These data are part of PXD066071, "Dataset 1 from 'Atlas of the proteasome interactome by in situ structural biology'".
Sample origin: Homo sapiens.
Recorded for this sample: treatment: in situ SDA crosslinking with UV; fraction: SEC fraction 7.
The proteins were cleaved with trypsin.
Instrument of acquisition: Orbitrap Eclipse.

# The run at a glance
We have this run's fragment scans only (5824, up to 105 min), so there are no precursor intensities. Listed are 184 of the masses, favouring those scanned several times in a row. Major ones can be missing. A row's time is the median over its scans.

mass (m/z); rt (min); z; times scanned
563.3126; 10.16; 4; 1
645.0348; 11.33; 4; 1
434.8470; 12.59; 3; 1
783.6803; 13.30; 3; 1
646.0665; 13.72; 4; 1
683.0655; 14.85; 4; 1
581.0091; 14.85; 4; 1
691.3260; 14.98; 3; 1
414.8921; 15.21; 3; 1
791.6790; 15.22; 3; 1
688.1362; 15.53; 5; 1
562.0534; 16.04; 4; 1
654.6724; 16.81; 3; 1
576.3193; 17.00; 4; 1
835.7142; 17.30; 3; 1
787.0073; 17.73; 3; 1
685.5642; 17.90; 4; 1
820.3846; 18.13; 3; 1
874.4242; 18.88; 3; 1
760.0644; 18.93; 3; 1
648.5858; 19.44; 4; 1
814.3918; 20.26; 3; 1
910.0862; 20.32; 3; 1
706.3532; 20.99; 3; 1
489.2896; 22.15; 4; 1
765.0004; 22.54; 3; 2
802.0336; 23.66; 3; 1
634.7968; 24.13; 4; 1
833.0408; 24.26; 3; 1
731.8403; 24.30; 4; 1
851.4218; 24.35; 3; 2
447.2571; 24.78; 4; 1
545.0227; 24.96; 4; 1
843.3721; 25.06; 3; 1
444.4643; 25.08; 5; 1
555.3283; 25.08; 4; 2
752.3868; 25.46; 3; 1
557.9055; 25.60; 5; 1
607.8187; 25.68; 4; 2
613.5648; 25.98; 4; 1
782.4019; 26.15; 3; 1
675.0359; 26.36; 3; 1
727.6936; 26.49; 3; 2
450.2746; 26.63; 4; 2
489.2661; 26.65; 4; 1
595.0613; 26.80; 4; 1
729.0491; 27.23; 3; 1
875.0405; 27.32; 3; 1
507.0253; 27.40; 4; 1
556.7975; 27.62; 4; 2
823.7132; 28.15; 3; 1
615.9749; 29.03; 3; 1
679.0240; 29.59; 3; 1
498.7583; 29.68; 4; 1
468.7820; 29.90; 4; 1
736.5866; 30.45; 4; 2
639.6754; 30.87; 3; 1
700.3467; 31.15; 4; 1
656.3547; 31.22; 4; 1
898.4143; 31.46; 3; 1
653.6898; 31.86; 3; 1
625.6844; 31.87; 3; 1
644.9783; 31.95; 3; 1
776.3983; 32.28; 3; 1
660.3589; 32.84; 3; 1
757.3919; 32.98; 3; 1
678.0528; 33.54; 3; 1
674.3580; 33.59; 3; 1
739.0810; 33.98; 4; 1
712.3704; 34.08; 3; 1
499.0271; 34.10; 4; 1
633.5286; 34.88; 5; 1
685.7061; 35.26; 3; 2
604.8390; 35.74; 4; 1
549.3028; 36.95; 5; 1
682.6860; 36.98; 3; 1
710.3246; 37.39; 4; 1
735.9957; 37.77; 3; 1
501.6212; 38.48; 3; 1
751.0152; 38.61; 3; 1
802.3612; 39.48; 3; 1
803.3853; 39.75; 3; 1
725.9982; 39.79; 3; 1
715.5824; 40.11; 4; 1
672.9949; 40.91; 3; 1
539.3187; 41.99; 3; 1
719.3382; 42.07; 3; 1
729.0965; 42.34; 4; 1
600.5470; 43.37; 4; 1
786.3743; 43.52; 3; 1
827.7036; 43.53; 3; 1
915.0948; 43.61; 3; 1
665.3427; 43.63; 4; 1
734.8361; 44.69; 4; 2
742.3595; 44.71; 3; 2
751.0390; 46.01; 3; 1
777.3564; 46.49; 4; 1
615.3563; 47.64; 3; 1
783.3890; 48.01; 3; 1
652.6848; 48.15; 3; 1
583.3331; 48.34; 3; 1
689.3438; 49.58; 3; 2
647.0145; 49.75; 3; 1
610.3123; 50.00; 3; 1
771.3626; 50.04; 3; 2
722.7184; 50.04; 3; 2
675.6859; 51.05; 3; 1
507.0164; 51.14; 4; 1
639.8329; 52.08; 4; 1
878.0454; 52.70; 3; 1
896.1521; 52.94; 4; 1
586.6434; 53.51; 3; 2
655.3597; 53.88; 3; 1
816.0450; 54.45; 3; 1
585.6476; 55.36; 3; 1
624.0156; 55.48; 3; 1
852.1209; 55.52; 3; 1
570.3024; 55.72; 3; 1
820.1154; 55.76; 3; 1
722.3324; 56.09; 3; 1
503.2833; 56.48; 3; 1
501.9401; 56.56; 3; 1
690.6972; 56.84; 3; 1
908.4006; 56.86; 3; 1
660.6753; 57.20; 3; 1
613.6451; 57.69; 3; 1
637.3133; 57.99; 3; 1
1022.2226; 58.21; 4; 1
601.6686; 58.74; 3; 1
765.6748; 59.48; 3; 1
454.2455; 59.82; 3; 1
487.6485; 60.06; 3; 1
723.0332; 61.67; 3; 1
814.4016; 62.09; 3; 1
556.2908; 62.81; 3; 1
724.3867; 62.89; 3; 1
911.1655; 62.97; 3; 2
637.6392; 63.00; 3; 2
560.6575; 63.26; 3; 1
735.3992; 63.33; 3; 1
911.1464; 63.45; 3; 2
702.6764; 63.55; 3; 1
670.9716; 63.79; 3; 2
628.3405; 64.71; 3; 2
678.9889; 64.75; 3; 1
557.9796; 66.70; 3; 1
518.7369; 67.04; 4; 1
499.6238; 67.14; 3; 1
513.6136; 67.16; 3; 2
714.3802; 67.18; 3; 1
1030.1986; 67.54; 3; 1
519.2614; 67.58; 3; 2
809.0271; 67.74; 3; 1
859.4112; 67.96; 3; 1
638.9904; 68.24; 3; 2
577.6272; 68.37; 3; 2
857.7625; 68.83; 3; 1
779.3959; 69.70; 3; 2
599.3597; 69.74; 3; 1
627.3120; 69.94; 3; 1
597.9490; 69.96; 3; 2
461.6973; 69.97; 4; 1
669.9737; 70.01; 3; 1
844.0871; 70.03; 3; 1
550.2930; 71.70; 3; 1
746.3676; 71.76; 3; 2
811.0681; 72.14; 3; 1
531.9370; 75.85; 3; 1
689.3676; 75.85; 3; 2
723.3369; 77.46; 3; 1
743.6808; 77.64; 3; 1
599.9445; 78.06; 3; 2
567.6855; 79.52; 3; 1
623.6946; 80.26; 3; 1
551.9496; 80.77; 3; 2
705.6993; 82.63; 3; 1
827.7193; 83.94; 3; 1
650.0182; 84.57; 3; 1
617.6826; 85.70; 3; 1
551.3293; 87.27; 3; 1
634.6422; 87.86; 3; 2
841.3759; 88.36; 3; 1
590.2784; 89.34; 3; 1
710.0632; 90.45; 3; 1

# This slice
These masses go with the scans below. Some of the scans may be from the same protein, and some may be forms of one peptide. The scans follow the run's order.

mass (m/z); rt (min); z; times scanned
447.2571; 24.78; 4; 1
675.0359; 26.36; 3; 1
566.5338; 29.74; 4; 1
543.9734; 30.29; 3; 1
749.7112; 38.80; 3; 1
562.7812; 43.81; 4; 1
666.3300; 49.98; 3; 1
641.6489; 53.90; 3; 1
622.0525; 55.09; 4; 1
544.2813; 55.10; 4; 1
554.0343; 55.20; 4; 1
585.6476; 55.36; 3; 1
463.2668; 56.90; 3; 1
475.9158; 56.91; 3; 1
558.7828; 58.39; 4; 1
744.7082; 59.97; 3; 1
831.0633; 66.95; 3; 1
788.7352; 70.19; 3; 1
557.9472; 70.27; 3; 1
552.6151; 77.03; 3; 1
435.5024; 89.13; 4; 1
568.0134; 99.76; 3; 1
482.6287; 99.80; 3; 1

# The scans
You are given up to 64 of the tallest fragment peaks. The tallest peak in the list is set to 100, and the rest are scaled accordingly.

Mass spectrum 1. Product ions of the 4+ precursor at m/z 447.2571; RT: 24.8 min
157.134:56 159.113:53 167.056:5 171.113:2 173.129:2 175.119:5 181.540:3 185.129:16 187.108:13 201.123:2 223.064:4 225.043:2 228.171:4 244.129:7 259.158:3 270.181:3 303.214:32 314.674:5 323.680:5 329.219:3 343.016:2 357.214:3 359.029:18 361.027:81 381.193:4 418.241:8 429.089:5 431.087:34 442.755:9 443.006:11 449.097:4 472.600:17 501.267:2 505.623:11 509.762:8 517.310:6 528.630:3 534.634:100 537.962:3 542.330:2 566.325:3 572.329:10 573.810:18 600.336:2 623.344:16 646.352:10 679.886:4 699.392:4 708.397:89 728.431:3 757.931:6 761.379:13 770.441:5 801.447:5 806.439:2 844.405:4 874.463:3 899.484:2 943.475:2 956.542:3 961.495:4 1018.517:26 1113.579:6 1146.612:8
Peak annotations: a2 at 157.13 | internal SV-CO at 159.11 | internal GL at 171.11 | internal LS-CO at 173.13 | y1 at 175.12 | b2 at 185.13 | internal SV at 187.11 | internal LS at 201.12 | internal VK at 228.17 | internal DK at 244.13 | y4 2+ at 259.16 | internal VGL at 270.18 | y2 at 303.21 | y5-H2O 2+ at 314.67 | y5 2+ at 323.68 | internal LSVG at 357.21 | y6 2+ at 381.19 | y3 at 418.24 | precursor-H2O 4+ at 442.76 | precursor-NH3 4+ at 443.01 | y13 3+ at 472.60 | y14 3+ at 505.62 | y9 2+ at 509.76 | y4 at 517.31 | y15 3+ at 534.63 | y16 3+ at 572.33 | y10 2+ at 573.81 | y11 2+ at 623.34 | y5 at 646.35 | y12 2+ at 679.89 | y13-H2O 2+ at 699.39 | y13 2+ at 708.40 | y14 2+ at 757.93 | y6 at 761.38 | y15 2+ at 801.45 | y7 at 874.46 | y8 at 961.50 | y9 at 1018.52 | y10 at 1146.61
Proposed peptide: ALSVGLVKGSIDEVDKR
Estimated confidence: 0.99
From: 26S proteasome non-ATPase regulatory subunit 13 (PSMD13, Q9UNM6)

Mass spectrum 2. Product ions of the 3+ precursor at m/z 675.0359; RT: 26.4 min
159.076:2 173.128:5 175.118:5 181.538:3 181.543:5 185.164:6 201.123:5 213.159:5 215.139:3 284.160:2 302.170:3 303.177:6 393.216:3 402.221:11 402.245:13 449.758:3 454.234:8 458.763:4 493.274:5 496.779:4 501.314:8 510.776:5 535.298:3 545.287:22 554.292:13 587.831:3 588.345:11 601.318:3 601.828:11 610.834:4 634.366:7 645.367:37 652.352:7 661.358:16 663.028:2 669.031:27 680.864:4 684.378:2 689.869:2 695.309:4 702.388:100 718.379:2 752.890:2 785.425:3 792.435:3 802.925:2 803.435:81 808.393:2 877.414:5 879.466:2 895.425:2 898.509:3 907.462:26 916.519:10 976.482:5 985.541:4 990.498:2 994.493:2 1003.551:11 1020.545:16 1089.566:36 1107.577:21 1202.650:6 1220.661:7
Peak annotations: internal AS at 159.08 | internal IS-CO at 173.13 | y1 at 175.12 | a2 at 185.16 | internal IS at 201.12 | b2 at 213.16 | internal LT at 215.14 | internal SLT-H2O at 284.16 | internal SLT at 302.17 | y2 at 303.18 | y8-H2O 2+ at 393.22 | y8 2+ at 402.22 | y3 at 402.25 | y9-H2O 2+ at 449.76 | b9 2+ at 454.23 | y9 2+ at 458.76 | y10-H2O 2+ at 493.27 | y4 at 501.31 | b10 2+ at 510.78 | b5 at 535.30 | b11-H2O 2+ at 545.29 | b11 2+ at 554.29 | y5 at 588.35 | b12-H2O 2+ at 601.83 | b12 2+ at 610.83 | b6 at 634.37 | y6 at 645.37 | b13-H2O 2+ at 652.35 | b13 2+ at 661.36 | precursor-H2O 3+ at 669.03 | b14-H2O 2+ at 680.86 | y7-H2O at 684.38 | b14 2+ at 689.87 | y7 at 702.39 | b15 2+ at 718.38 | b16-H2O 2+ at 752.89 | y8-H2O at 785.43 | b8 at 792.44 | y8 at 803.44 | a9 at 879.47 | y9-H2O at 898.51 | b9 at 907.46 | y9 at 916.52 | y10-H2O at 985.54 | y10 at 1003.55 | b10 at 1020.55 | b11-H2O at 1089.57 | b11 at 1107.58 | b12-H2O at 1202.65 | b12 at 1220.66
Proposed peptide: LVANHVASDISLTGGSVVQR
Estimated confidence: 0.99
From: Protein sel-1 homolog 1 (SEL1L, Q9UBV2)

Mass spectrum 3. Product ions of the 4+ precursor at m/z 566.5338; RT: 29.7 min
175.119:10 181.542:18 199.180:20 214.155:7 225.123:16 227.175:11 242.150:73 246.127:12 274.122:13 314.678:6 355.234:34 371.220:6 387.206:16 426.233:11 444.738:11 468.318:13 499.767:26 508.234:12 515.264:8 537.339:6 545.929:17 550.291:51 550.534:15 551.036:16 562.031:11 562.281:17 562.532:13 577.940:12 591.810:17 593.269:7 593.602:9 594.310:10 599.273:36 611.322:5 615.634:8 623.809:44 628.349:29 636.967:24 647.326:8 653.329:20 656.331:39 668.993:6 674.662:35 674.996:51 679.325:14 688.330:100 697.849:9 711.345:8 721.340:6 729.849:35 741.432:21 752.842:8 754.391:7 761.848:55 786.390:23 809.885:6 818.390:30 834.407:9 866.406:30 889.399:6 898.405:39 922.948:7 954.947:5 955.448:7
Peak annotations: y1 at 175.12 | internal LL-CO at 199.18 | a2 at 214.16 | b2-NH3 at 225.12 | internal LL at 227.18 | b2 at 242.15 | internal LC[+57.0215]-CO at 246.13 | internal LC[+57.0215] at 274.12 | b3 at 355.23 | internal LLC[+57.0215] at 387.21 | y7 2+ at 426.23 | b4 at 468.32 | y8 2+ at 499.77 | y12 3+ at 508.23 | internal QLLC[+57.0215] at 515.26 | y13 3+ at 545.93 | y9 2+ at 550.29 | precursor-CH4SO 4+ at 550.53 | precursor-H2O 4+ at 562.03 | precursor-NH3 4+ at 562.28 | precursor-NH3 4+ 13C at 562.53 | y10-CH4SO 2+ at 591.81 | y5 at 594.31 | y14 3+ at 599.27 | b5-NH3 at 611.32 | y10 2+ at 623.81 | b5 at 628.35 | y15 3+ at 636.97 | y11-CH4SO 2+ at 656.33 | y16 3+ at 674.66 | y16 3+ 13C at 675.00 | y11-H2O 2+ at 679.33 | y11 2+ at 688.33 | y12-CH4SO 2+ at 729.85 | b6 at 741.43 | y12-H2O 2+ at 752.84 | y12 2+ at 761.85 | y13-CH4SO 2+ at 786.39 | y13 2+ at 818.39 | y14-CH4SO 2+ at 866.41 | y14-H2O 2+ at 889.40 | y14 2+ at 898.41 | y15-CH4SO 2+ at 922.95 | y15 2+ at 954.95 | y15 2+ 13C at 955.45
Proposed peptide: IQLLC[+57.0215]LM[+15.9949]EM[+15.9949]TFTRPANHR
Estimated confidence: 0.99
From: 26S proteasome non-ATPase regulatory subunit 13 (PSMD13, Q9UNM6)

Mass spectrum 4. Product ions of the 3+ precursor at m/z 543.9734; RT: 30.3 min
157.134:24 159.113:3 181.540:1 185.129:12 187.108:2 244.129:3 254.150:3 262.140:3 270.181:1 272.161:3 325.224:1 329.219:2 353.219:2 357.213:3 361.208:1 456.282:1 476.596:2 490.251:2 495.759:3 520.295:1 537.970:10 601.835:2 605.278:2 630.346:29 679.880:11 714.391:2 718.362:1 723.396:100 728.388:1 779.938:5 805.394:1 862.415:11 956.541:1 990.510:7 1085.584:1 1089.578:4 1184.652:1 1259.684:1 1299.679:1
Against scan 1, the neutral mass is about 156.10 Da lighter. Recurring here: scan 1's b2. Shifted by that mass: that scan's y3 to 262.14 (y2 here), y4 to 361.21 (y3 here), y5 to 490.25 (y4 here), y6 to 605.28 (y5 here), y7 to 718.36 (y6 here).
Peak annotations: a2 at 157.13 | internal SV-CO at 159.11 | b2 at 185.13 | internal SV at 187.11 | y2-H2O at 244.13 | b3-H2O at 254.15 | y2 at 262.14 | internal VGL at 270.18 | b3 at 272.16 | b4-H2O at 353.22 | internal LSVG at 357.21 | y3 at 361.21 | y4 at 490.25 | y9 2+ at 495.76 | y15 3+ at 520.30 | precursor-H2O 3+ at 537.97 | y11 2+ at 601.84 | y5 at 605.28 | y12 2+ at 630.35 | y13 2+ at 679.88 | y14-H2O 2+ at 714.39 | y6 at 718.36 | y14 2+ at 723.40 | y15 2+ at 779.94 | y7 at 805.39 | y8 at 862.42 | y9 at 990.51 | y10 at 1089.58 | y11-H2O at 1184.65 | y12 at 1259.68
Proposed peptide: ALSVGLVKGSIDEVDK
Estimated confidence: 0.99
From: 26S proteasome non-ATPase regulatory subunit 13 (PSMD13, Q9UNM6)

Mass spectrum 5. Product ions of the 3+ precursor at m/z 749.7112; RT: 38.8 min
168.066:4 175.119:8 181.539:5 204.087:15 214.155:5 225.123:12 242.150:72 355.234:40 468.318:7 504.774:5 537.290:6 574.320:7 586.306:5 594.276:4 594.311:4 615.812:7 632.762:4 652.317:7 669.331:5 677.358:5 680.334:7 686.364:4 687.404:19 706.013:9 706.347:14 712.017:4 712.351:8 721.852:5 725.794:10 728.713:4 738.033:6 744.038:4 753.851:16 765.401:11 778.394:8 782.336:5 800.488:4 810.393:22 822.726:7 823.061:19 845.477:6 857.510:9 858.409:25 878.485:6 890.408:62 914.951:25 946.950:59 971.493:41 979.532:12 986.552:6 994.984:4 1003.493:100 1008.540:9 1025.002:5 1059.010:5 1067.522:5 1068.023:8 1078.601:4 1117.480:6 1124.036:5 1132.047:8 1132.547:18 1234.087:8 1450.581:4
Compared with scan 3, the neutral mass is about 15.99 Da lighter. The peaks in common include that scan's b2, b3, b4, y1 and y5. Shifted by that mass, divided by the ion's charge: scan 3's y10 2+ to 615.81, y11 2+ to 680.33, y12 2+ to 753.85, y13 2+ to 810.39, y14 2+ to 890.41.
Peak annotations: y1 at 175.12 | a2 at 214.16 | b2-NH3 at 225.12 | b2 at 242.15 | b3 at 355.23 | b4 at 468.32 | y5 at 594.31 | y10 2+ at 615.81 | y16 3+ at 669.33 | y11 2+ at 680.33 | y17 3+ at 712.02 | y17 3+ 13C at 712.35 | y12-CH4SO 2+ at 721.85 | precursor-NH3 3+ at 744.04 | y12 2+ at 753.85 | y13-CH4SO 2+ at 778.39 | y13 2+ at 810.39 | y14-CH4SO 2+ at 858.41 | y14 2+ at 890.41 | y15-CH4SO 2+ at 914.95 | y15 2+ at 946.95 | y16-CH4SO 2+ at 971.49 | y16-NH3 2+ at 994.98 | y16 2+ at 1003.49 | y17-NH3 2+ at 1059.01 | y17 2+ at 1067.52 | y17 2+ 13C at 1068.02
Proposed peptide: IQLLC[+57.0215]LM[+15.9949]EMTFTRPANHR
Estimated confidence: 0.98
From: 26S proteasome non-ATPase regulatory subunit 13 (PSMD13, Q9UNM6)

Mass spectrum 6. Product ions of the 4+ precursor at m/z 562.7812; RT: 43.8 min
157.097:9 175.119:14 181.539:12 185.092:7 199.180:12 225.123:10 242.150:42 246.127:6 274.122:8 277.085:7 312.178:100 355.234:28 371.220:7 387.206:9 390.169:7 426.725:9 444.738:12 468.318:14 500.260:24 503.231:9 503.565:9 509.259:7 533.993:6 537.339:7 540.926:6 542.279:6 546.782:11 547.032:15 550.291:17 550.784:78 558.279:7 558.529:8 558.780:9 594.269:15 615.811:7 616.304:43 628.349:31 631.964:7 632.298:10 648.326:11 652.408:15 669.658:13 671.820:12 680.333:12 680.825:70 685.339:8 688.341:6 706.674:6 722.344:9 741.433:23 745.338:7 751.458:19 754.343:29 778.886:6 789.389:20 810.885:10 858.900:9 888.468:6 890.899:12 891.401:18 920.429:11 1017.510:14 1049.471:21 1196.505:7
Relative to scan 5, this peptide measures about 0.98 Da heavier. Shared peaks include that scan's b2, b3, b4 and y1. Moved by the same mass, divided by the ion's charge: that scan's y10 2+ to 616.30, y11 2+ to 680.83, y12 2+ to 754.34, y13 2+ to 810.89, y14 2+ to 890.90.
Peak annotations: y1 at 175.12 | b2-NH3 at 225.12 | b2 at 242.15 | internal LC[+57.0215]-CO at 246.13 | internal LC[+57.0215] at 274.12 | internal M[+15.9949]E at 277.09 | y2 at 312.18 | b3 at 355.23 | internal LLC[+57.0215] at 387.21 | internal LM[+15.9949]E at 390.17 | y7 2+ at 426.73 | b4 at 468.32 | y8 2+ at 500.26 | y12 3+ at 503.23 | y12 3+ 13C at 503.57 | y13 3+ at 540.93 | precursor-CH4SO 4+ at 546.78 | precursor-CH4SO 4+ 13C at 547.03 | y9 2+ at 550.78 | precursor-H2O 4+ at 558.28 | precursor-NH3 4+ at 558.53 | precursor-NH3 4+ 13C at 558.78 | y14 3+ at 594.27 | y10 2+ at 616.30 | b5 at 628.35 | y15 3+ at 631.96 | y15 3+ 13C at 632.30 | y16 3+ at 669.66 | y11-H2O 2+ at 671.82 | y11 2+ at 680.83 | y12-CH4SO 2+ at 722.34 | b6 at 741.43 | y12-H2O 2+ at 745.34 | y12 2+ at 754.34 | y13-CH4SO 2+ at 778.89 | y13 2+ at 810.89 | y14-CH4SO 2+ at 858.90 | b7 at 888.47 | y14 2+ at 890.90 | y14 2+ 13C at 891.40 | b8 at 1017.51
Proposed peptide: IQLLC[+57.0215]LM[+15.9949]EMTFTRPAN[+0.9840]HR
Estimated confidence: 0.95
From: 26S proteasome non-ATPase regulatory subunit 13 (PSMD13, Q9UNM6)

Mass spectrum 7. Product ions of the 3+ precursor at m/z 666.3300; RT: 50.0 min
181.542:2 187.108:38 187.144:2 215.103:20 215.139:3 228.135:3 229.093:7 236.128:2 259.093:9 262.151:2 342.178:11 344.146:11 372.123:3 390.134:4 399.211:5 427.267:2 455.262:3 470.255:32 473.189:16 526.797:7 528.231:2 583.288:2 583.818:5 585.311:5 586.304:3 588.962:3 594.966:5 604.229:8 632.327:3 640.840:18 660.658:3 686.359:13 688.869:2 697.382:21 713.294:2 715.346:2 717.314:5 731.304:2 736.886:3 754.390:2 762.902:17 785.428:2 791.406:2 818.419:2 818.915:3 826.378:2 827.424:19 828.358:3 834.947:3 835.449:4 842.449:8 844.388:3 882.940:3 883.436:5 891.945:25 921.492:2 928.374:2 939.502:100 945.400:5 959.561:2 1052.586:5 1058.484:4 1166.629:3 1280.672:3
Peak annotations: a2 at 187.11 | b2 at 215.10 | internal LN at 228.14 | internal NN at 229.09 | internal EE at 259.09 | y2 at 262.15 | internal LNN at 342.18 | b3 at 344.15 | internal EEM-H2O at 372.12 | internal EEM at 390.13 | y3 at 399.21 | internal LNNL at 455.26 | y9 2+ at 470.26 | b4 at 473.19 | y10 2+ at 526.80 | y11 2+ at 583.82 | y5 at 585.31 | y16 3+ at 594.97 | b5 at 604.23 | y12-NH3 2+ at 632.33 | y12 2+ at 640.84 | precursor-NH3 3+ at 660.66 | y6 at 686.36 | y13-NH3 2+ at 688.87 | y13 2+ at 697.38 | b6 at 717.31 | y14-NH3 2+ at 754.39 | y14 2+ at 762.90 | y7 at 785.43 | y15-H2O 2+ at 818.42 | y15-NH3 2+ at 818.92 | y15 2+ at 827.42 | y8 at 842.45 | y16-H2O 2+ at 882.94 | y16-NH3 2+ at 883.44 | y16 2+ at 891.95 | y9-H2O at 921.49 | b8-NH3 at 928.37 | y9 at 939.50 | b8 at 945.40 | y10 at 1052.59 | b9 at 1058.48 | y11 at 1166.63 | y12 at 1280.67
Proposed peptide: DVEEMLNNLPGVTSVHSR
Estimated confidence: 0.99
From: 26S proteasome non-ATPase regulatory subunit 13 (PSMD13, Q9UNM6)

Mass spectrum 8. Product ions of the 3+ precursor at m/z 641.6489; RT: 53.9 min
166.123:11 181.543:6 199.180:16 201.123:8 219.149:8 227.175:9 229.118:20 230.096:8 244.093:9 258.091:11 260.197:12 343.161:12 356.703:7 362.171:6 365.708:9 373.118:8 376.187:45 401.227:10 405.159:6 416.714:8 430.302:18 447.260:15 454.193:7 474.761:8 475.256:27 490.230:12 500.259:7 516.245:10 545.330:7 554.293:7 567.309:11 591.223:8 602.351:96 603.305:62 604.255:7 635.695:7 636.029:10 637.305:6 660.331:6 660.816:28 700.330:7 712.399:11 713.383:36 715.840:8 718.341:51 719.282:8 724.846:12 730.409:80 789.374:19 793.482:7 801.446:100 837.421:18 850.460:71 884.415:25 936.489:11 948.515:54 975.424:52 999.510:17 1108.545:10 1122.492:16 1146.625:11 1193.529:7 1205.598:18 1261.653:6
Peak annotations: internal LI-CO at 199.18 | a2 at 201.12 | internal LI at 227.18 | b2 at 229.12 | internal PC[+57.0215]-CO at 230.10 | internal QD at 244.09 | internal PC[+57.0215] at 258.09 | y2 at 260.20 | internal VQD at 343.16 | y7-H2O 2+ at 356.70 | internal DFV at 362.17 | y7 2+ at 365.71 | internal DPC[+57.0215] at 373.12 | b3 at 376.19 | y8 2+ at 401.23 | internal PC[+57.0215]F at 405.16 | y4 at 430.30 | a4 at 447.26 | y9 2+ at 474.76 | b4 at 475.26 | internal DFVQ at 490.23 | y5 at 545.33 | y6 at 602.35 | internal PC[+57.0215]FAQ at 604.26 | y12 2+ at 660.82 | b6-H2O at 700.33 | y7-H2O at 712.40 | y7-NH3 at 713.38 | y13-H2O 2+ at 715.84 | b6 at 718.34 | y13 2+ at 724.85 | y7 at 730.41 | y8 at 801.45 | y9 at 948.52 | b8 at 975.42 | y10 at 1108.55 | b9 at 1122.49 | b10 at 1193.53 | y11 at 1205.60
Proposed peptide: LDFVQDPC[+57.0215]FAQGDGLIK
Estimated confidence: 0.99
From: 26S proteasome non-ATPase regulatory subunit 13 (PSMD13, Q9UNM6)

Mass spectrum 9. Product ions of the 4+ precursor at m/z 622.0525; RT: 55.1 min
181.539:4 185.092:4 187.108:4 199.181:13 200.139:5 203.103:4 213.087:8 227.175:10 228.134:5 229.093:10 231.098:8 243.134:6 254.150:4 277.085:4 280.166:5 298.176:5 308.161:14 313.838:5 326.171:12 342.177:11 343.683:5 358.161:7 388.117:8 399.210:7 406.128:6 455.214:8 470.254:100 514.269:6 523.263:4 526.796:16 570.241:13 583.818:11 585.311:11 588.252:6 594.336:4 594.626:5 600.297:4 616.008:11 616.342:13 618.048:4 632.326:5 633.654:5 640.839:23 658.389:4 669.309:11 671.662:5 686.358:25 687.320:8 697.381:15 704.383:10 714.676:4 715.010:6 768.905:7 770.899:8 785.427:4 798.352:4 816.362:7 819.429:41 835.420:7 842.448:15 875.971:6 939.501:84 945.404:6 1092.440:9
Relative to scan 7, this peptide measures about 488.21 Da heavier. The peaks in common include scan 7's y7, y8, y9, y9 2+, y10 2+, y11 2+, y12 2+ and y13 2+. Moved by the same mass: that scan's b5 to 1092.44 (b9 here).
Peak annotations: internal SV at 187.11 | internal LN-CO at 200.14 | a2 at 203.10 | b2-H2O at 213.09 | internal LN at 228.13 | internal NN at 229.09 | b2 at 231.10 | internal IE at 243.13 | internal PGV at 254.15 | internal EM[+15.9949] at 277.09 | y9 3+ at 313.84 | b3-H2O at 326.17 | internal LNN at 342.18 | y6 2+ at 343.68 | internal IED at 358.16 | internal EEM[+15.9949]-H2O at 388.12 | y3 at 399.21 | internal EEM[+15.9949] at 406.13 | b4-H2O at 455.21 | y9 2+ at 470.25 | y14 3+ at 514.27 | y10 2+ at 526.80 | b5-H2O at 570.24 | y11 2+ at 583.82 | y5 at 585.31 | b5 at 588.25 | y16 3+ at 600.30 | y12-NH3 2+ at 632.33 | y12 2+ at 640.84 | b6-H2O at 669.31 | y18 3+ at 671.66 | y6 at 686.36 | b6 at 687.32 | y13 2+ at 697.38 | y19 3+ at 714.68 | y19 3+ 13C at 715.01 | y14 2+ at 770.90 | y7 at 785.43 | b7-H2O at 798.35 | b7 at 816.36 | y15 2+ at 835.42 | y8 at 842.45 | y9 at 939.50 | b8 at 945.40 | b9 at 1092.44
Proposed peptide: ETIEDVEEM[+15.9949]LNNLPGVTSVHSR
Estimated confidence: 0.99
From: 26S proteasome non-ATPase regulatory subunit 13 (PSMD13, Q9UNM6)

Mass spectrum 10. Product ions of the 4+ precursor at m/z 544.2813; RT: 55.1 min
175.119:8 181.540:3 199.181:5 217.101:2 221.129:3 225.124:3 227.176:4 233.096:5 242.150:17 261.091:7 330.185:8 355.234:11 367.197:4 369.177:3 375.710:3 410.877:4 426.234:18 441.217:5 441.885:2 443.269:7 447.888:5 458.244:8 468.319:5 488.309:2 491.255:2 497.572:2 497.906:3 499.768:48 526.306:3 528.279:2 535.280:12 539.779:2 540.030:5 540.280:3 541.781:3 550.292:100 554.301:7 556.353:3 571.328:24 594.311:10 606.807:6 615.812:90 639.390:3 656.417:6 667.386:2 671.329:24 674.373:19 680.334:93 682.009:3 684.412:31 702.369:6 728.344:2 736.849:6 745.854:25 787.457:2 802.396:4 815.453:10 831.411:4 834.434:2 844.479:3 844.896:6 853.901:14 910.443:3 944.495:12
Compared with scan 5, this peptide measures about 73.02 Da lighter. The peaks in common include that scan's b2, b3, b4, y1, y5, y10 2+ and y11 2+. Moved by the same mass, divided by the ion's charge: scan 5's y14 2+ to 853.90, y15 2+ to 910.44.
Peak annotations: y1 at 175.12 | internal LL-CO at 199.18 | internal LC at 217.10 | b2-NH3 at 225.12 | internal LL at 227.18 | internal MT at 233.10 | b2 at 242.15 | internal ME at 261.09 | internal LLC at 330.19 | b3 at 355.23 | y9 3+ at 367.20 | y6 2+ at 375.71 | y10 3+ at 410.88 | y7 2+ at 426.23 | internal LLCL at 443.27 | internal QLLC at 458.24 | b4 at 468.32 | y8-NH3 2+ at 491.26 | y12 3+ at 497.57 | y12 3+ 13C at 497.91 | y8 2+ at 499.77 | precursor-H2O 4+ at 539.78 | precursor-NH3 4+ at 540.03 | precursor-NH3 4+ 13C at 540.28 | y9-NH3 2+ at 541.78 | y9 2+ at 550.29 | b5-NH3 at 554.30 | b5 at 571.33 | y5 at 594.31 | y10-H2O 2+ at 606.81 | y10 2+ at 615.81 | a6 at 656.42 | b6-NH3 at 667.39 | y11-H2O 2+ at 671.33 | y11 2+ at 680.33 | b6 at 684.41 | y12-H2O 2+ at 736.85 | y12 2+ at 745.85 | a7 at 787.46 | y13 2+ at 802.40 | b7 at 815.45 | y7-NH3 at 834.43 | y14-H2O 2+ at 844.90 | y14 2+ at 853.90 | y15 2+ at 910.44 | b8 at 944.50
Proposed peptide: IQLLCLMEMTFTRPANHR
Estimated confidence: 0.99
From: 26S proteasome non-ATPase regulatory subunit 13 (PSMD13, Q9UNM6)

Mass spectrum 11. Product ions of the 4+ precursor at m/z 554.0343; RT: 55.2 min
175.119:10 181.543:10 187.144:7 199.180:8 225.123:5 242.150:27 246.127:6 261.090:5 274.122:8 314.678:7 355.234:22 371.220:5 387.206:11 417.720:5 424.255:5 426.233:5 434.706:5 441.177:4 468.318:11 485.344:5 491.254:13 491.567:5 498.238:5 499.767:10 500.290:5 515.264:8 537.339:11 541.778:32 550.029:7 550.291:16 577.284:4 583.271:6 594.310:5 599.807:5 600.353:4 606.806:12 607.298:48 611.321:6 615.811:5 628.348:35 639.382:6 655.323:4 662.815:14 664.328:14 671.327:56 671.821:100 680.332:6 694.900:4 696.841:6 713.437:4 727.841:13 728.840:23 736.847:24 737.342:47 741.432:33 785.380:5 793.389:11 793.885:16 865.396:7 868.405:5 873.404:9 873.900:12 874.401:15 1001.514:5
Compared with scan 10, this peptide measures about 39.01 Da heavier. Shared peaks include that scan's b3, b4, y1, y5, y7 2+, y8 2+, y9 2+ and y10 2+. Shifted by that mass, divided by the ion's charge: scan 10's y14 2+ to 873.40.
Peak annotations: y1 at 175.12 | b2-NH3 at 225.12 | b2 at 242.15 | internal LC[+57.0215]-CO at 246.13 | internal LC[+57.0215] at 274.12 | b3 at 355.23 | internal LLC[+57.0215] at 387.21 | y7-NH3 2+ at 417.72 | y7 2+ at 426.23 | b4 at 468.32 | y8-NH3 2+ at 491.25 | y12 3+ at 491.57 | y8 2+ at 499.77 | internal LLC[+57.0215]L at 500.29 | internal QLLC[+57.0215] at 515.26 | y9-NH3 2+ at 541.78 | y9 2+ at 550.29 | y5-NH3 at 577.28 | y5 at 594.31 | a5 at 600.35 | y10-H2O 2+ at 606.81 | y10-NH3 2+ at 607.30 | b5-NH3 at 611.32 | y10 2+ at 615.81 | b5 at 628.35 | y11-NH3 2+ at 662.82 | y11 2+ at 671.33 | b17 3+ at 680.33 | a6 at 713.44 | y12-H2O 2+ at 727.84 | y12 2+ at 736.85 | b6 at 741.43 | y13 2+ at 793.39 | y13 2+ 13C at 793.89 | y14 2+ at 873.40 | y14 2+ 13C at 873.90 | y14 2+ 13C2 at 874.40
Proposed peptide: IQLLC[+57.0215]LME[-18.0106]MTFTRPANHR
Estimated confidence: 0.70
Lower-ranked matches: IQLLC[+57.0215]LMEMT[-18.0106]FTRPANHR (0.10)
Localization is not certain.
From: 26S proteasome non-ATPase regulatory subunit 13 (PSMD13, Q9UNM6), if the peptide is right

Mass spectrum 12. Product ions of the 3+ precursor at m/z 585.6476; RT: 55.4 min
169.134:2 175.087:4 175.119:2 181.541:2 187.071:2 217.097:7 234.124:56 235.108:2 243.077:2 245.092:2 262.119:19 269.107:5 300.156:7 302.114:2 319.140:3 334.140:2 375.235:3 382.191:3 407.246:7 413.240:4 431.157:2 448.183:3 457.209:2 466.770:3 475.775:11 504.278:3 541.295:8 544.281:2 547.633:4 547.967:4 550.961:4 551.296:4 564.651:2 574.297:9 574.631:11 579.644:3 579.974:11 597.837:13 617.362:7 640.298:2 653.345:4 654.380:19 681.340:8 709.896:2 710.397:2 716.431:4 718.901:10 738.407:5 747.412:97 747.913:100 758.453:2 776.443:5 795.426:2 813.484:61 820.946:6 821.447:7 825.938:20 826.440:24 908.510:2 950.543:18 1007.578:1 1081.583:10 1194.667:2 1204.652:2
Peak annotations: y1 at 175.12 | internal GE at 187.07 | a2 at 234.12 | b2-NH3 at 245.09 | b2 at 262.12 | internal MH at 269.11 | internal GEL at 300.16 | b3-NH3 at 302.11 | b3 at 319.14 | internal FGE at 334.14 | y3 at 375.24 | internal LMH at 382.19 | y7 2+ at 407.25 | internal GELL at 413.24 | b4-NH3 at 431.16 | b4 at 448.18 | y8-H2O 2+ at 466.77 | y8 2+ at 475.78 | y4 at 504.28 | y9 2+ at 541.30 | y14 3+ at 547.63 | y14 3+ 13C at 547.97 | precursor-H2O 3+ at 579.64 | precursor-NH3 3+ at 579.97 | y10 2+ at 597.84 | y5 at 617.36 | y11 2+ at 654.38 | y12-H2O 2+ at 709.90 | y12-H2O 2+ 13C at 710.40 | y6 at 716.43 | y12 2+ at 718.90 | y13-H2O 2+ at 738.41 | y13 2+ at 747.41 | y13 2+ 13C at 747.91 | y7 at 813.48 | y14 2+ at 820.95 | y14 2+ 13C at 821.45 | y8 at 950.54 | y9 at 1081.58 | y10 at 1194.67
Proposed peptide: NFGELLMHPVLESLR
Estimated confidence: 0.99
From: 26S proteasome non-ATPase regulatory subunit 13 (PSMD13, Q9UNM6)

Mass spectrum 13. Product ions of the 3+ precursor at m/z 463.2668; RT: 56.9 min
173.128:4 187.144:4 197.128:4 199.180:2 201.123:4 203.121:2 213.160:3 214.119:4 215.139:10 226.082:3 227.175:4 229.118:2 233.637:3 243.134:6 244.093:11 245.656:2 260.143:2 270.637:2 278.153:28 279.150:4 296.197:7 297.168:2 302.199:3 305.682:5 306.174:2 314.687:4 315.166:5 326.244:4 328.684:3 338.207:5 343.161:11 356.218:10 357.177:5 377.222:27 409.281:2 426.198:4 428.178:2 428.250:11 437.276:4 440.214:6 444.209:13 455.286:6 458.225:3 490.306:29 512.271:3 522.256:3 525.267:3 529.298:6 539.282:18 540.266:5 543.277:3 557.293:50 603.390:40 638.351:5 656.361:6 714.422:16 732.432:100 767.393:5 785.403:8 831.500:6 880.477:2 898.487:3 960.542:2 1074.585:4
Peak annotations: internal TV-CO at 173.13 | a2 at 187.14 | b2-H2O at 197.13 | internal LL-CO at 199.18 | internal TV at 201.12 | internal LV at 213.16 | internal VN at 214.12 | b2 at 215.14 | internal NE-H2O at 226.08 | internal LL at 227.18 | internal EV at 229.12 | internal EL at 243.13 | internal NE at 244.09 | y4 2+ at 245.66 | y2-H2O at 260.14 | y2 at 278.15 | b3-H2O at 296.20 | y5 2+ at 302.20 | internal TVN at 315.17 | internal LLV at 326.24 | internal ELL-H2O at 338.21 | internal VNE at 343.16 | internal ELL at 356.22 | y3 at 377.22 | b4 at 428.25 | internal TVNE at 444.21 | internal VELL at 455.29 | y4 at 490.31 | a5 at 529.30 | b5-H2O at 539.28 | b5-NH3 at 540.27 | b5 at 557.29 | y5 at 603.39 | b6-H2O at 638.35 | b6 at 656.36 | y6-H2O at 714.42 | y6 at 732.43 | b7-H2O at 767.39 | b7 at 785.40 | y7 at 831.50 | b8-H2O at 880.48 | b8 at 898.49 | y8 at 960.54 | y9 at 1074.59
Proposed peptide: ITVNEVELLVMK
Estimated confidence: 0.99
From: 26S proteasome non-ATPase regulatory subunit 13 (PSMD13, Q9UNM6)

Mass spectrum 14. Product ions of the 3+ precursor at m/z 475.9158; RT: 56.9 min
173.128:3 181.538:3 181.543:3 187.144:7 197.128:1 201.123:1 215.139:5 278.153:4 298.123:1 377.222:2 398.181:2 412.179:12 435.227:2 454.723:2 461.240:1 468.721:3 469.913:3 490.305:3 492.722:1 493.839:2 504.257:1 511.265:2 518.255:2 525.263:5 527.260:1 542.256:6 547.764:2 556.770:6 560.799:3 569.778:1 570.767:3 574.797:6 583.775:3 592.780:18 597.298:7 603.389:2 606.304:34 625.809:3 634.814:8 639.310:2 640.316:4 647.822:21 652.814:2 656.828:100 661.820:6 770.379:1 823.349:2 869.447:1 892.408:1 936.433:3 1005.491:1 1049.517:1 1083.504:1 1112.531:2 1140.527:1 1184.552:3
Against scan 13, the neutral mass is about 37.95 Da heavier. Recurring here: scan 13's b2, y2, y3, y4 and y5. Shifted by that mass: that scan's b7 to 823.35, b8 to 936.43, y6 to 770.38, y7 to 869.45, y9 to 1112.53.
Peak annotations: internal TV-CO at 173.13 | a2 at 187.14 | b2-H2O at 197.13 | internal TV at 201.12 | b2 at 215.14 | y2 at 278.15 | y3 at 377.22 | y7 2+ at 435.23 | precursor-H2O 3+ at 469.91 | y4 at 490.31 | y9-H2O 2+ at 547.76 | y9 2+ at 556.77 | y10-H2O 2+ at 597.30 | y5 at 603.39 | y10 2+ at 606.30 | y11-H2O 2+ at 647.82 | y11 2+ at 656.83 | y6 at 770.38 | b7 at 823.35 | y7 at 869.45 | b8 at 936.43 | b9 at 1049.52 | y9 at 1112.53
Proposed peptide: ITVNEVELLVMK + a calcium ion in place of two protons (+37.947 Da) (site open)
Estimated confidence: 0.90
From: 26S proteasome non-ATPase regulatory subunit 13 (PSMD13, Q9UNM6)

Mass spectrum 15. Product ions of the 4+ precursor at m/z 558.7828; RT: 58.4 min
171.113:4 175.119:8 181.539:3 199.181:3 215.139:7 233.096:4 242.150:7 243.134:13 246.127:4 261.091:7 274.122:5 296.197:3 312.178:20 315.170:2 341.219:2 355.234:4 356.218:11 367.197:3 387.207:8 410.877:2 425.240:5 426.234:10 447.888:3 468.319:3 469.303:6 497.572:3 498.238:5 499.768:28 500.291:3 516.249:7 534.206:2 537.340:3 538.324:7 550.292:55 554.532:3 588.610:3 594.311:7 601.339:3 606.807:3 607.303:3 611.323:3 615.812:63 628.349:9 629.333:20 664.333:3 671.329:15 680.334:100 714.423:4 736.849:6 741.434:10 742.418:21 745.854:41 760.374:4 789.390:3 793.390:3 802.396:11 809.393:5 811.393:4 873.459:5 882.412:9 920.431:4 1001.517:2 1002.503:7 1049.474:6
Compared with scan 10, this peptide measures about 58.01 Da heavier. The peaks in common include that scan's y9 2+, y9 3+, y10 2+, y10 3+, y11 2+, y12 2+, y12 3+ and y13 2+. Moved by the same mass: scan 10's b5 to 629.33, b6 to 742.42, b7 to 873.46, b8 to 1002.50.
Peak annotations: y1 at 175.12 | a2 at 215.14 | internal MT at 233.10 | b2 at 243.13 | internal LC[+57.0215]-CO at 246.13 | internal ME at 261.09 | internal LC[+57.0215] at 274.12 | y2 at 312.18 | b3 at 356.22 | y9 3+ at 367.20 | internal LLC[+57.0215] at 387.21 | y10 3+ at 410.88 | y7 2+ at 426.23 | b4 at 469.30 | y12 3+ at 497.57 | y8 2+ at 499.77 | internal LLC[+57.0215]L at 500.29 | internal Q[+0.9840]LLC[+57.0215] at 516.25 | internal C[+57.0215]LME at 534.21 | y9 2+ at 550.29 | precursor-NH3 4+ at 554.53 | y14 3+ at 588.61 | y5 at 594.31 | a5 at 601.34 | y10-H2O 2+ at 606.81 | y10-NH3 2+ at 607.30 | b5-H2O at 611.32 | y10 2+ at 615.81 | b5 at 629.33 | y11-H2O 2+ at 671.33 | y11 2+ at 680.33 | a6 at 714.42 | y12-H2O 2+ at 736.85 | b6 at 742.42 | y12 2+ at 745.85 | y13-H2O 2+ at 793.39 | y13 2+ at 802.40 | b13-NH3 2+ at 811.39 | b7 at 873.46 | y14 2+ at 882.41 | b8 at 1002.50
Proposed peptide: IQ[+0.9840]LLC[+57.0215]LMEMTFTRPANHR
Estimated confidence: 0.98
From: 26S proteasome non-ATPase regulatory subunit 13 (PSMD13, Q9UNM6)

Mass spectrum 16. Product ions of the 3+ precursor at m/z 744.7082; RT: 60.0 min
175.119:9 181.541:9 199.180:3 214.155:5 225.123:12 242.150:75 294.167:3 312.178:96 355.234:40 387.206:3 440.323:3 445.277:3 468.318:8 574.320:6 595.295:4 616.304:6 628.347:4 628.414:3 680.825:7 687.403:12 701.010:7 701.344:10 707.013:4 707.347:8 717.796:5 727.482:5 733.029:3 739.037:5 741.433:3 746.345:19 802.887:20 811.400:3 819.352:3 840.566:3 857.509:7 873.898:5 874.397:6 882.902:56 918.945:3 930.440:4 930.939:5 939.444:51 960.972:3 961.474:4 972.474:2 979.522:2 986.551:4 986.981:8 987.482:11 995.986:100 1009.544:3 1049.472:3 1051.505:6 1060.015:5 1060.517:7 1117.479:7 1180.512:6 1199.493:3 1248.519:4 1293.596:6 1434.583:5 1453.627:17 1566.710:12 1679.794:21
Relative to scan 6, this peptide measures about 15.99 Da lighter. Recurring here: scan 6's b3, b4, b5, b6, y1, y2, y10 2+ and y11 2+. Moved by the same mass, divided by the ion's charge: scan 6's y12 2+ to 746.35, y13 2+ to 802.89, y14 2+ to 882.90.
Peak annotations: y1 at 175.12 | a2 at 214.16 | b2-NH3 at 225.12 | b2 at 242.15 | y2-H2O at 294.17 | y2 at 312.18 | b3 at 355.23 | internal LLC[+57.0215] at 387.21 | a4 at 440.32 | b4 at 468.32 | y5 at 595.30 | y10 2+ at 616.30 | b5 at 628.35 | y11 2+ at 680.83 | y17 3+ at 707.01 | y17 3+ 13C at 707.35 | precursor-NH3 3+ at 739.04 | b6 at 741.43 | y12 2+ at 746.35 | y13 2+ at 802.89 | y14-H2O 2+ at 873.90 | y14-NH3 2+ at 874.40 | y14 2+ at 882.90 | y15-H2O 2+ at 930.44 | y15-NH3 2+ at 930.94 | y15 2+ at 939.44 | b16 2+ at 960.97 | b16 2+ 13C at 961.47 | y16-H2O 2+ at 986.98 | y16-NH3 2+ at 987.48 | y16 2+ at 995.99 | y17-NH3 2+ at 1051.51 | y17 2+ at 1060.02 | y17 2+ 13C at 1060.52
Proposed peptide: IQLLC[+57.0215]LMEMTFTRPAN[+0.9840]HR
Estimated confidence: 0.99
From: 26S proteasome non-ATPase regulatory subunit 13 (PSMD13, Q9UNM6)

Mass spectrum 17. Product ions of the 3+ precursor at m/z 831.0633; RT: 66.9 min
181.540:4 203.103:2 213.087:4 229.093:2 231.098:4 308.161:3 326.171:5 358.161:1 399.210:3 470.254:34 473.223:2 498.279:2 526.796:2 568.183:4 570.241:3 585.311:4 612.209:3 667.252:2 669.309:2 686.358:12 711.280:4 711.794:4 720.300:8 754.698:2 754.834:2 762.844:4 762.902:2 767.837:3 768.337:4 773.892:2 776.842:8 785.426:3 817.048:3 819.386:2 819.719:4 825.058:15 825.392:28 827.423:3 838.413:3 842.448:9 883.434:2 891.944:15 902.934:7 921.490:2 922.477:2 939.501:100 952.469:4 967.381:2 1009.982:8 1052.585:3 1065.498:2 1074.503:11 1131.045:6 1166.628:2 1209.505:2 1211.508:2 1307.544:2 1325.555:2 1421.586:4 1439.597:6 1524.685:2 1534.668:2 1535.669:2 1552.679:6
Against scan 9, the neutral mass is about 5.99 Da heavier. Recurring here: that scan's y3, y5, y6, y7, y8, y9, y9 2+ and y10 2+.
Peak annotations: a2 at 203.10 | b2-H2O at 213.09 | internal NN at 229.09 | b2 at 231.10 | b3-H2O at 326.17 | internal IED at 358.16 | y3 at 399.21 | y9 2+ at 470.25 | b4 at 473.22 | y4 at 498.28 | y10 2+ at 526.80 | b5-H2O at 570.24 | y5 at 585.31 | b6-H2O at 669.31 | y6 at 686.36 | y14 2+ at 762.90 | y7 at 785.43 | precursor-H2O 3+ at 825.06 | precursor-NH3 3+ at 825.39 | y15 2+ at 827.42 | y8 at 842.45 | y16 2+ at 902.93 | y9-H2O at 921.49 | y9-NH3 at 922.48 | y9 at 939.50 | y17 2+ at 952.47 | b8 at 967.38 | y18 2+ at 1009.98 | y10 at 1052.59 | y19-H2O 2+ at 1065.50 | y19 2+ at 1074.50 | y20 2+ at 1131.05 | y11 at 1166.63 | b10 at 1211.51 | b11-H2O at 1307.54 | b11 at 1325.56 | b12-H2O at 1421.59 | b12 at 1439.60 | a13 at 1524.69 | b13-H2O at 1534.67 | b13-H2O 13C at 1535.67 | b13 at 1552.68
Proposed peptide: ETIEDVEEMLNNLPGVTSVHSR plus a sodium ion in place of a proton (+21.982 Da), site not determined
Estimated confidence: 0.90
From: 26S proteasome non-ATPase regulatory subunit 13 (PSMD13, Q9UNM6)

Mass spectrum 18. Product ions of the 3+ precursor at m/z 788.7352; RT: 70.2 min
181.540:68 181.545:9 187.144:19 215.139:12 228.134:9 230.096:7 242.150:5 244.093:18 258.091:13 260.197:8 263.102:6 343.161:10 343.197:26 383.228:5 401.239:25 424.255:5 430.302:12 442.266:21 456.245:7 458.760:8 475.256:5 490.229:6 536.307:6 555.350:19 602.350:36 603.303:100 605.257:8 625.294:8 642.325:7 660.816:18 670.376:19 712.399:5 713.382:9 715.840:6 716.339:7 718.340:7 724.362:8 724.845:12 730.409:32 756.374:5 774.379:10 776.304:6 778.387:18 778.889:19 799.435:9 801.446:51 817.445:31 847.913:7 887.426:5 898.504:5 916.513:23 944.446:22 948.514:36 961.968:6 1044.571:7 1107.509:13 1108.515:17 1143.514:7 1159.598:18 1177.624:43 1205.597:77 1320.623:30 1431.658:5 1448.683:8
Against scan 8, the neutral mass is about 441.26 Da heavier. Recurring here: that scan's y4, y6, y7, y8, y9, y11, y12 2+ and y13 2+. Shifted by that mass: scan 8's b2 to 670.38 (b6 here), b3 to 817.45 (b7 here), b4 to 916.51 (b8 here), b6 to 1159.60 (b10 here).
Peak annotations: y3 2+ at 187.14 | b2 at 215.14 | internal QV at 228.13 | internal PC[+57.0215]-CO at 230.10 | internal LQ at 242.15 | internal QD at 244.09 | internal PC[+57.0215] at 258.09 | y2 at 260.20 | internal DF at 263.10 | internal VQD at 343.16 | b3 at 343.20 | b4-H2O at 424.26 | y4 at 430.30 | b4 at 442.27 | internal QVLD at 456.25 | internal VLDF at 475.26 | internal DFVQ at 490.23 | b5 at 555.35 | y6 at 602.35 | y11 2+ at 603.30 | y12 2+ at 660.82 | b6 at 670.38 | y7-H2O at 712.40 | y7-NH3 at 713.38 | y13-H2O 2+ at 715.84 | y13-H2O 2+ 13C at 716.34 | y13 2+ at 724.85 | y7 at 730.41 | y14 2+ at 774.38 | b7-H2O at 799.44 | y8 at 801.45 | b7 at 817.45 | y15 2+ at 847.91 | b8-H2O at 898.50 | b8 at 916.51 | y9 at 948.51 | y17 2+ at 961.97 | b9 at 1044.57 | b10 at 1159.60 | y11 at 1205.60 | y12 at 1320.62 | y13-NH3 at 1431.66 | y13 at 1448.68
Proposed peptide: TLQVLDFVQDPC[+57.0215]FAQGDGLIK
Estimated confidence: 0.99
From: 26S proteasome non-ATPase regulatory subunit 13 (PSMD13, Q9UNM6)

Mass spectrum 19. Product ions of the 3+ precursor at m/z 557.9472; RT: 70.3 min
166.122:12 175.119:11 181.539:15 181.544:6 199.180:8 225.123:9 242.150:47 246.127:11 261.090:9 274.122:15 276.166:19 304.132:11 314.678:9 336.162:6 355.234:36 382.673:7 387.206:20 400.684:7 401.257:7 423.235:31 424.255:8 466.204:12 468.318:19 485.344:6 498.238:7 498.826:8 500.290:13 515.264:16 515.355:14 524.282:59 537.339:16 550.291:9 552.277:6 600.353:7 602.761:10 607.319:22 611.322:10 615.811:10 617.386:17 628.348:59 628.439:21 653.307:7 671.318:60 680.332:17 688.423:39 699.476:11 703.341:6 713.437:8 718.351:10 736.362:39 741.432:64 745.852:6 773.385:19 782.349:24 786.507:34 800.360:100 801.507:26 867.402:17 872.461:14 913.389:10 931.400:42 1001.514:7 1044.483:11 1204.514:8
Compared with scan 5, the neutral mass is about 575.29 Da lighter. Recurring here: scan 5's b2, b3, b4 and y1. Shifted by that mass, divided by the ion's charge: scan 5's y12 2+ to 466.20 (y7 2+ here), y14 2+ to 602.76 (y9 2+ here).
Peak annotations: y1 at 175.12 | b2-NH3 at 225.12 | b2 at 242.15 | internal LC[+57.0215]-CO at 246.13 | internal ME at 261.09 | internal LC[+57.0215] at 274.12 | y2 at 276.17 | y5 2+ at 336.16 | b3 at 355.23 | internal LLC[+57.0215] at 387.21 | y6 2+ at 400.68 | y3 at 423.24 | y7 2+ at 466.20 | b4 at 468.32 | internal LLC[+57.0215]L at 500.29 | internal QLLC[+57.0215] at 515.26 | y4 at 524.28 | a5 at 600.35 | y9 2+ at 602.76 | y5-CH4SO at 607.32 | b5-NH3 at 611.32 | b5 at 628.35 | y5-H2O at 653.31 | y5 at 671.32 | a6 at 713.44 | y6-CH4SO at 736.36 | b6 at 741.43 | y6-H2O at 782.35 | y6 at 800.36 | y7-CH4SO at 867.40 | y7-H2O at 913.39 | y7 at 931.40 | b8 at 1001.51 | y8 at 1044.48 | y9 at 1204.51
Proposed peptide: IQLLC[+57.0215]LMEM[+15.9949]TFTR
Estimated confidence: 0.99
From: 26S proteasome non-ATPase regulatory subunit 13 (PSMD13, Q9UNM6)

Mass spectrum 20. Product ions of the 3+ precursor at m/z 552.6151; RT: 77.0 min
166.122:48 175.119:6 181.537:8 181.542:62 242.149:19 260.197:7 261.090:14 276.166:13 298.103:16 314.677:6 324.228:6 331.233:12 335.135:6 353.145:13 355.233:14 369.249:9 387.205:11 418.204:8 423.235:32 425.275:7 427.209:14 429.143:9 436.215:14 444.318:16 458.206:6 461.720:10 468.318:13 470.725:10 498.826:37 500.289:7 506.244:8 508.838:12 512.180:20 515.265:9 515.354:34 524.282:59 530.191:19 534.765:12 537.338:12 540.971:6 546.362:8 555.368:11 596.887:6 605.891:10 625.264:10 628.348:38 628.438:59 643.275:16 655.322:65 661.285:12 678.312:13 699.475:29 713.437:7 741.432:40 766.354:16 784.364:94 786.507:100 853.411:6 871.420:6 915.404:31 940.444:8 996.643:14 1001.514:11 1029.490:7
Compared with scan 19, the neutral mass is about 16.00 Da lighter. The peaks in common include that scan's b4, b5, b6, b8, y1, y2, y3 and y4. Shifted by that mass, divided by the ion's charge: that scan's y5 to 655.32, y6 to 784.36, y7 to 915.40, y7 2+ to 458.21.
Peak annotations: y1 at 175.12 | b2 at 242.15 | y2 at 276.17 | b3 at 355.23 | internal LLC[+57.0215] at 387.21 | y3 at 423.24 | y7 2+ at 458.21 | b4 at 468.32 | internal LLC[+57.0215]L at 500.29 | internal QLLC[+57.0215] at 515.27 | y4 at 524.28 | b5 at 628.35 | y5 at 655.32 | a6 at 713.44 | b6 at 741.43 | y6-H2O at 766.35 | y6 at 784.36 | y7 at 915.40 | b8 at 1001.51
Proposed peptide: IQLLC[+57.0215]LMEMTFTR
Estimated confidence: 0.99
From: 26S proteasome non-ATPase regulatory subunit 13 (PSMD13, Q9UNM6)

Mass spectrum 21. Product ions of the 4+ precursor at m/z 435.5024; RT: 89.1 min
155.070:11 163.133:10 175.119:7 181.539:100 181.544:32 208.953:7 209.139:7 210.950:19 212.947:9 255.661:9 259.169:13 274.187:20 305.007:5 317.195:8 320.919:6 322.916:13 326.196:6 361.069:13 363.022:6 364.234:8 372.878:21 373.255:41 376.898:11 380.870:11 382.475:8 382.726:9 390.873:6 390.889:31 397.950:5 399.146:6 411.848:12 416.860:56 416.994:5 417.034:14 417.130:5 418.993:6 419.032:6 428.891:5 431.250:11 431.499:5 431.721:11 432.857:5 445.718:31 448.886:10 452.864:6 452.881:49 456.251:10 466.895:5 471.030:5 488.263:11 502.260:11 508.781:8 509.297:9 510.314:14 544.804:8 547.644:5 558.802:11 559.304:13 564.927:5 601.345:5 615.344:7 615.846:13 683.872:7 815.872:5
Peak annotations: y1 at 175.12 | y4 2+ at 255.66 | y2 at 274.19 | y3 at 373.26 | precursor-NH3 4+ at 431.25 | precursor-NH3 4+ 13C at 431.50 | y8 2+ at 508.78 | y13 3+ at 509.30 | y4 at 510.31 | b12 2+ at 683.87
Proposed peptide: VNPLSLVEIILHVVR and a calcium ion in place of two protons (+37.947 Da), position not fixed by the fragments
Estimated confidence: 0.40
From: 26S proteasome non-ATPase regulatory subunit 13 (PSMD13, Q9UNM6), if the peptide is right

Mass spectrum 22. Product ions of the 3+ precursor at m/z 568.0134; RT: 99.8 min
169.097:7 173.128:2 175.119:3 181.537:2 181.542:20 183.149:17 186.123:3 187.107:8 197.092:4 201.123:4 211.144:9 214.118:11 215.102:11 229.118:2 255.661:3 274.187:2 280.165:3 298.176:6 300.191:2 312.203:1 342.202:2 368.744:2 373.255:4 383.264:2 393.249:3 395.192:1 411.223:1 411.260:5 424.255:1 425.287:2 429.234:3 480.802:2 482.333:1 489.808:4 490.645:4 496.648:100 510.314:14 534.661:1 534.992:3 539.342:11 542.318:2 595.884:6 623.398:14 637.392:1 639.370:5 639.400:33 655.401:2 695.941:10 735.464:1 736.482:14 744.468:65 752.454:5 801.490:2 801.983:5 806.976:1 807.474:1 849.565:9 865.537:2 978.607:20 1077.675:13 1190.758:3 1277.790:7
Peak annotations: internal LS-CO at 173.13 | y1 at 175.12 | internal PL-CO at 183.15 | a2 at 187.11 | b2-H2O at 197.09 | internal LS at 201.12 | internal PL at 211.14 | b2 at 215.10 | internal VE at 229.12 | y4 2+ at 255.66 | y2 at 274.19 | internal PLS-H2O at 280.17 | internal PLS at 298.18 | internal SLV at 300.19 | y5 2+ at 312.20 | internal LVE at 342.20 | y6 2+ at 368.74 | y3 at 373.26 | internal PLSL at 411.26 | y7 2+ at 425.29 | internal SLVE at 429.23 | y8-H2O 2+ at 480.80 | y8 2+ at 489.81 | y13 3+ at 496.65 | y4 at 510.31 | y14 3+ at 534.99 | y9 2+ at 539.34 | y10 2+ at 595.88 | y5 at 623.40 | internal PLSLVE at 639.37 | y11 2+ at 639.40 | y12 2+ at 695.94 | y13-H2O 2+ at 735.46 | y6 at 736.48 | y13 2+ at 744.47 | y14 2+ at 801.98 | y7 at 849.57 | y8 at 978.61 | y9 at 1077.68 | y10 at 1190.76 | y11 at 1277.79
Proposed peptide: VN[+0.9840]PLSLVEIILHVVR
Estimated confidence: 0.95
From: 26S proteasome non-ATPase regulatory subunit 13 (PSMD13, Q9UNM6)

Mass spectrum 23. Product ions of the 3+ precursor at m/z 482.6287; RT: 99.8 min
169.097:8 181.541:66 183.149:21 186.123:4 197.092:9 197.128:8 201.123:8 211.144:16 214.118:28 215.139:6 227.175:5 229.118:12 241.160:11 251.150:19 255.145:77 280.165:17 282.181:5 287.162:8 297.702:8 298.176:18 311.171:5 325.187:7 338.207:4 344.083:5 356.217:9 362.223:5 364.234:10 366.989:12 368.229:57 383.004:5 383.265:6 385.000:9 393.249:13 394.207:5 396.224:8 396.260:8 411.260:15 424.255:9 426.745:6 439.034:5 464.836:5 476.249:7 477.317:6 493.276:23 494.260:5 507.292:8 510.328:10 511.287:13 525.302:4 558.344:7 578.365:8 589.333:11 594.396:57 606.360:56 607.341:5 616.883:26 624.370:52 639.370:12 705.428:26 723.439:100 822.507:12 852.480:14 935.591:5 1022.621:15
Peak annotations: internal PL-CO at 183.15 | a2 at 186.12 | b2-NH3 at 197.09 | internal LS at 201.12 | internal PL at 211.14 | b2 at 214.12 | internal II at 227.18 | internal VE at 229.12 | y4 2+ at 241.16 | internal LH at 251.15 | y2 at 255.15 | internal PLS-H2O at 280.17 | y5 2+ at 297.70 | internal PLS at 298.18 | b3 at 311.17 | internal NPL at 325.19 | internal EII-H2O at 338.21 | internal EII at 356.22 | y6 2+ at 362.22 | internal ILH at 364.23 | y3 at 368.23 | a4 at 396.26 | internal PLSL at 411.26 | b4 at 424.26 | internal IILH at 477.32 | b5-H2O at 493.28 | b5-NH3 at 494.26 | internal PLSLV at 510.33 | b5 at 511.29 | y5 at 594.40 | b6-H2O at 606.36 | b6-NH3 at 607.34 | y11 2+ at 616.88 | b6 at 624.37 | internal PLSLVE at 639.37 | b7-H2O at 705.43 | b7 at 723.44 | y7 at 822.51 | b8 at 852.48 | y8 at 935.59 | y9 at 1022.62
Proposed peptide: VNPLSLVEIILHV
Estimated confidence: 0.99
From: 26S proteasome non-ATPase regulatory subunit 13 (PSMD13, Q9UNM6)

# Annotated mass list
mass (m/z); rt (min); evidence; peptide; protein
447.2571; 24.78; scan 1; ALSVGLVKGSIDEVDKR; PSMD13
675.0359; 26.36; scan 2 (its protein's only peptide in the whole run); LVANHVASDISLTGGSVVQR; SEL1L (rests on one peptide)
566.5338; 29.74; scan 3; IQLLC[+57.0215]LM[+15.9949]EM[+15.9949]TFTRPANHR; PSMD13
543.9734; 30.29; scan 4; ALSVGLVKGSIDEVDK; PSMD13
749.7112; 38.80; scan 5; IQLLC[+57.0215]LM[+15.9949]EMTFTRPANHR; PSMD13
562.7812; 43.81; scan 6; IQLLC[+57.0215]LM[+15.9949]EMTFTRPAN[+0.9840]HR; PSMD13
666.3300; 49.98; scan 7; DVEEMLNNLPGVTSVHSR; PSMD13
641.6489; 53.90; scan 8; LDFVQDPC[+57.0215]FAQGDGLIK; PSMD13
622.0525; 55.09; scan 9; ETIEDVEEM[+15.9949]LNNLPGVTSVHSR; PSMD13
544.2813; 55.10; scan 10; IQLLCLMEMTFTRPANHR; PSMD13
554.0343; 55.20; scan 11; IQLLC[+57.0215]LME[-18.0106]MTFTRPANHR (uncertain); PSMD13, if the peptide is right
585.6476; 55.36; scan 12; NFGELLMHPVLESLR; PSMD13
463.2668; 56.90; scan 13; ITVNEVELLVMK; PSMD13
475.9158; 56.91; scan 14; ITVNEVELLVMK + a calcium ion in place of two protons (+37.947 Da) (site open); PSMD13
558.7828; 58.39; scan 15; IQ[+0.9840]LLC[+57.0215]LMEMTFTRPANHR; PSMD13
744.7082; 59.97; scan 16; IQLLC[+57.0215]LMEMTFTRPAN[+0.9840]HR; PSMD13
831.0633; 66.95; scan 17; ETIEDVEEMLNNLPGVTSVHSR with a sodium ion in place of a proton (+21.982 Da); the site is not settled; PSMD13
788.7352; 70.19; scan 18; TLQVLDFVQDPC[+57.0215]FAQGDGLIK; PSMD13
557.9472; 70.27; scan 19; IQLLC[+57.0215]LMEM[+15.9949]TFTR; PSMD13
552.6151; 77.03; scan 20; IQLLC[+57.0215]LMEMTFTR; PSMD13
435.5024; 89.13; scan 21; VNPLSLVEIILHVVR plus a calcium ion in place of two protons (+37.947 Da), site not determined (only a guess); PSMD13, if the peptide is right
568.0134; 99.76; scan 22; VN[+0.9840]PLSLVEIILHVVR; PSMD13
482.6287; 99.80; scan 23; VNPLSLVEIILHV; PSMD13

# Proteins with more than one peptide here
- Scans 1, 3, 4, 5, 6, 7, 8, 9, 10, 12, 13, 14, 15, 16, 17, 18, 19, 20, 22 and 23: 12 peptides of 26S proteasome non-ATPase regulatory subunit 13 (PSMD13, Q9UNM6). These scans cover residues 38-58, 71-85, 133-154, 212-226, 272-289 and 302-330 of its 376 residues. Scans 11 and 21 may belong here too.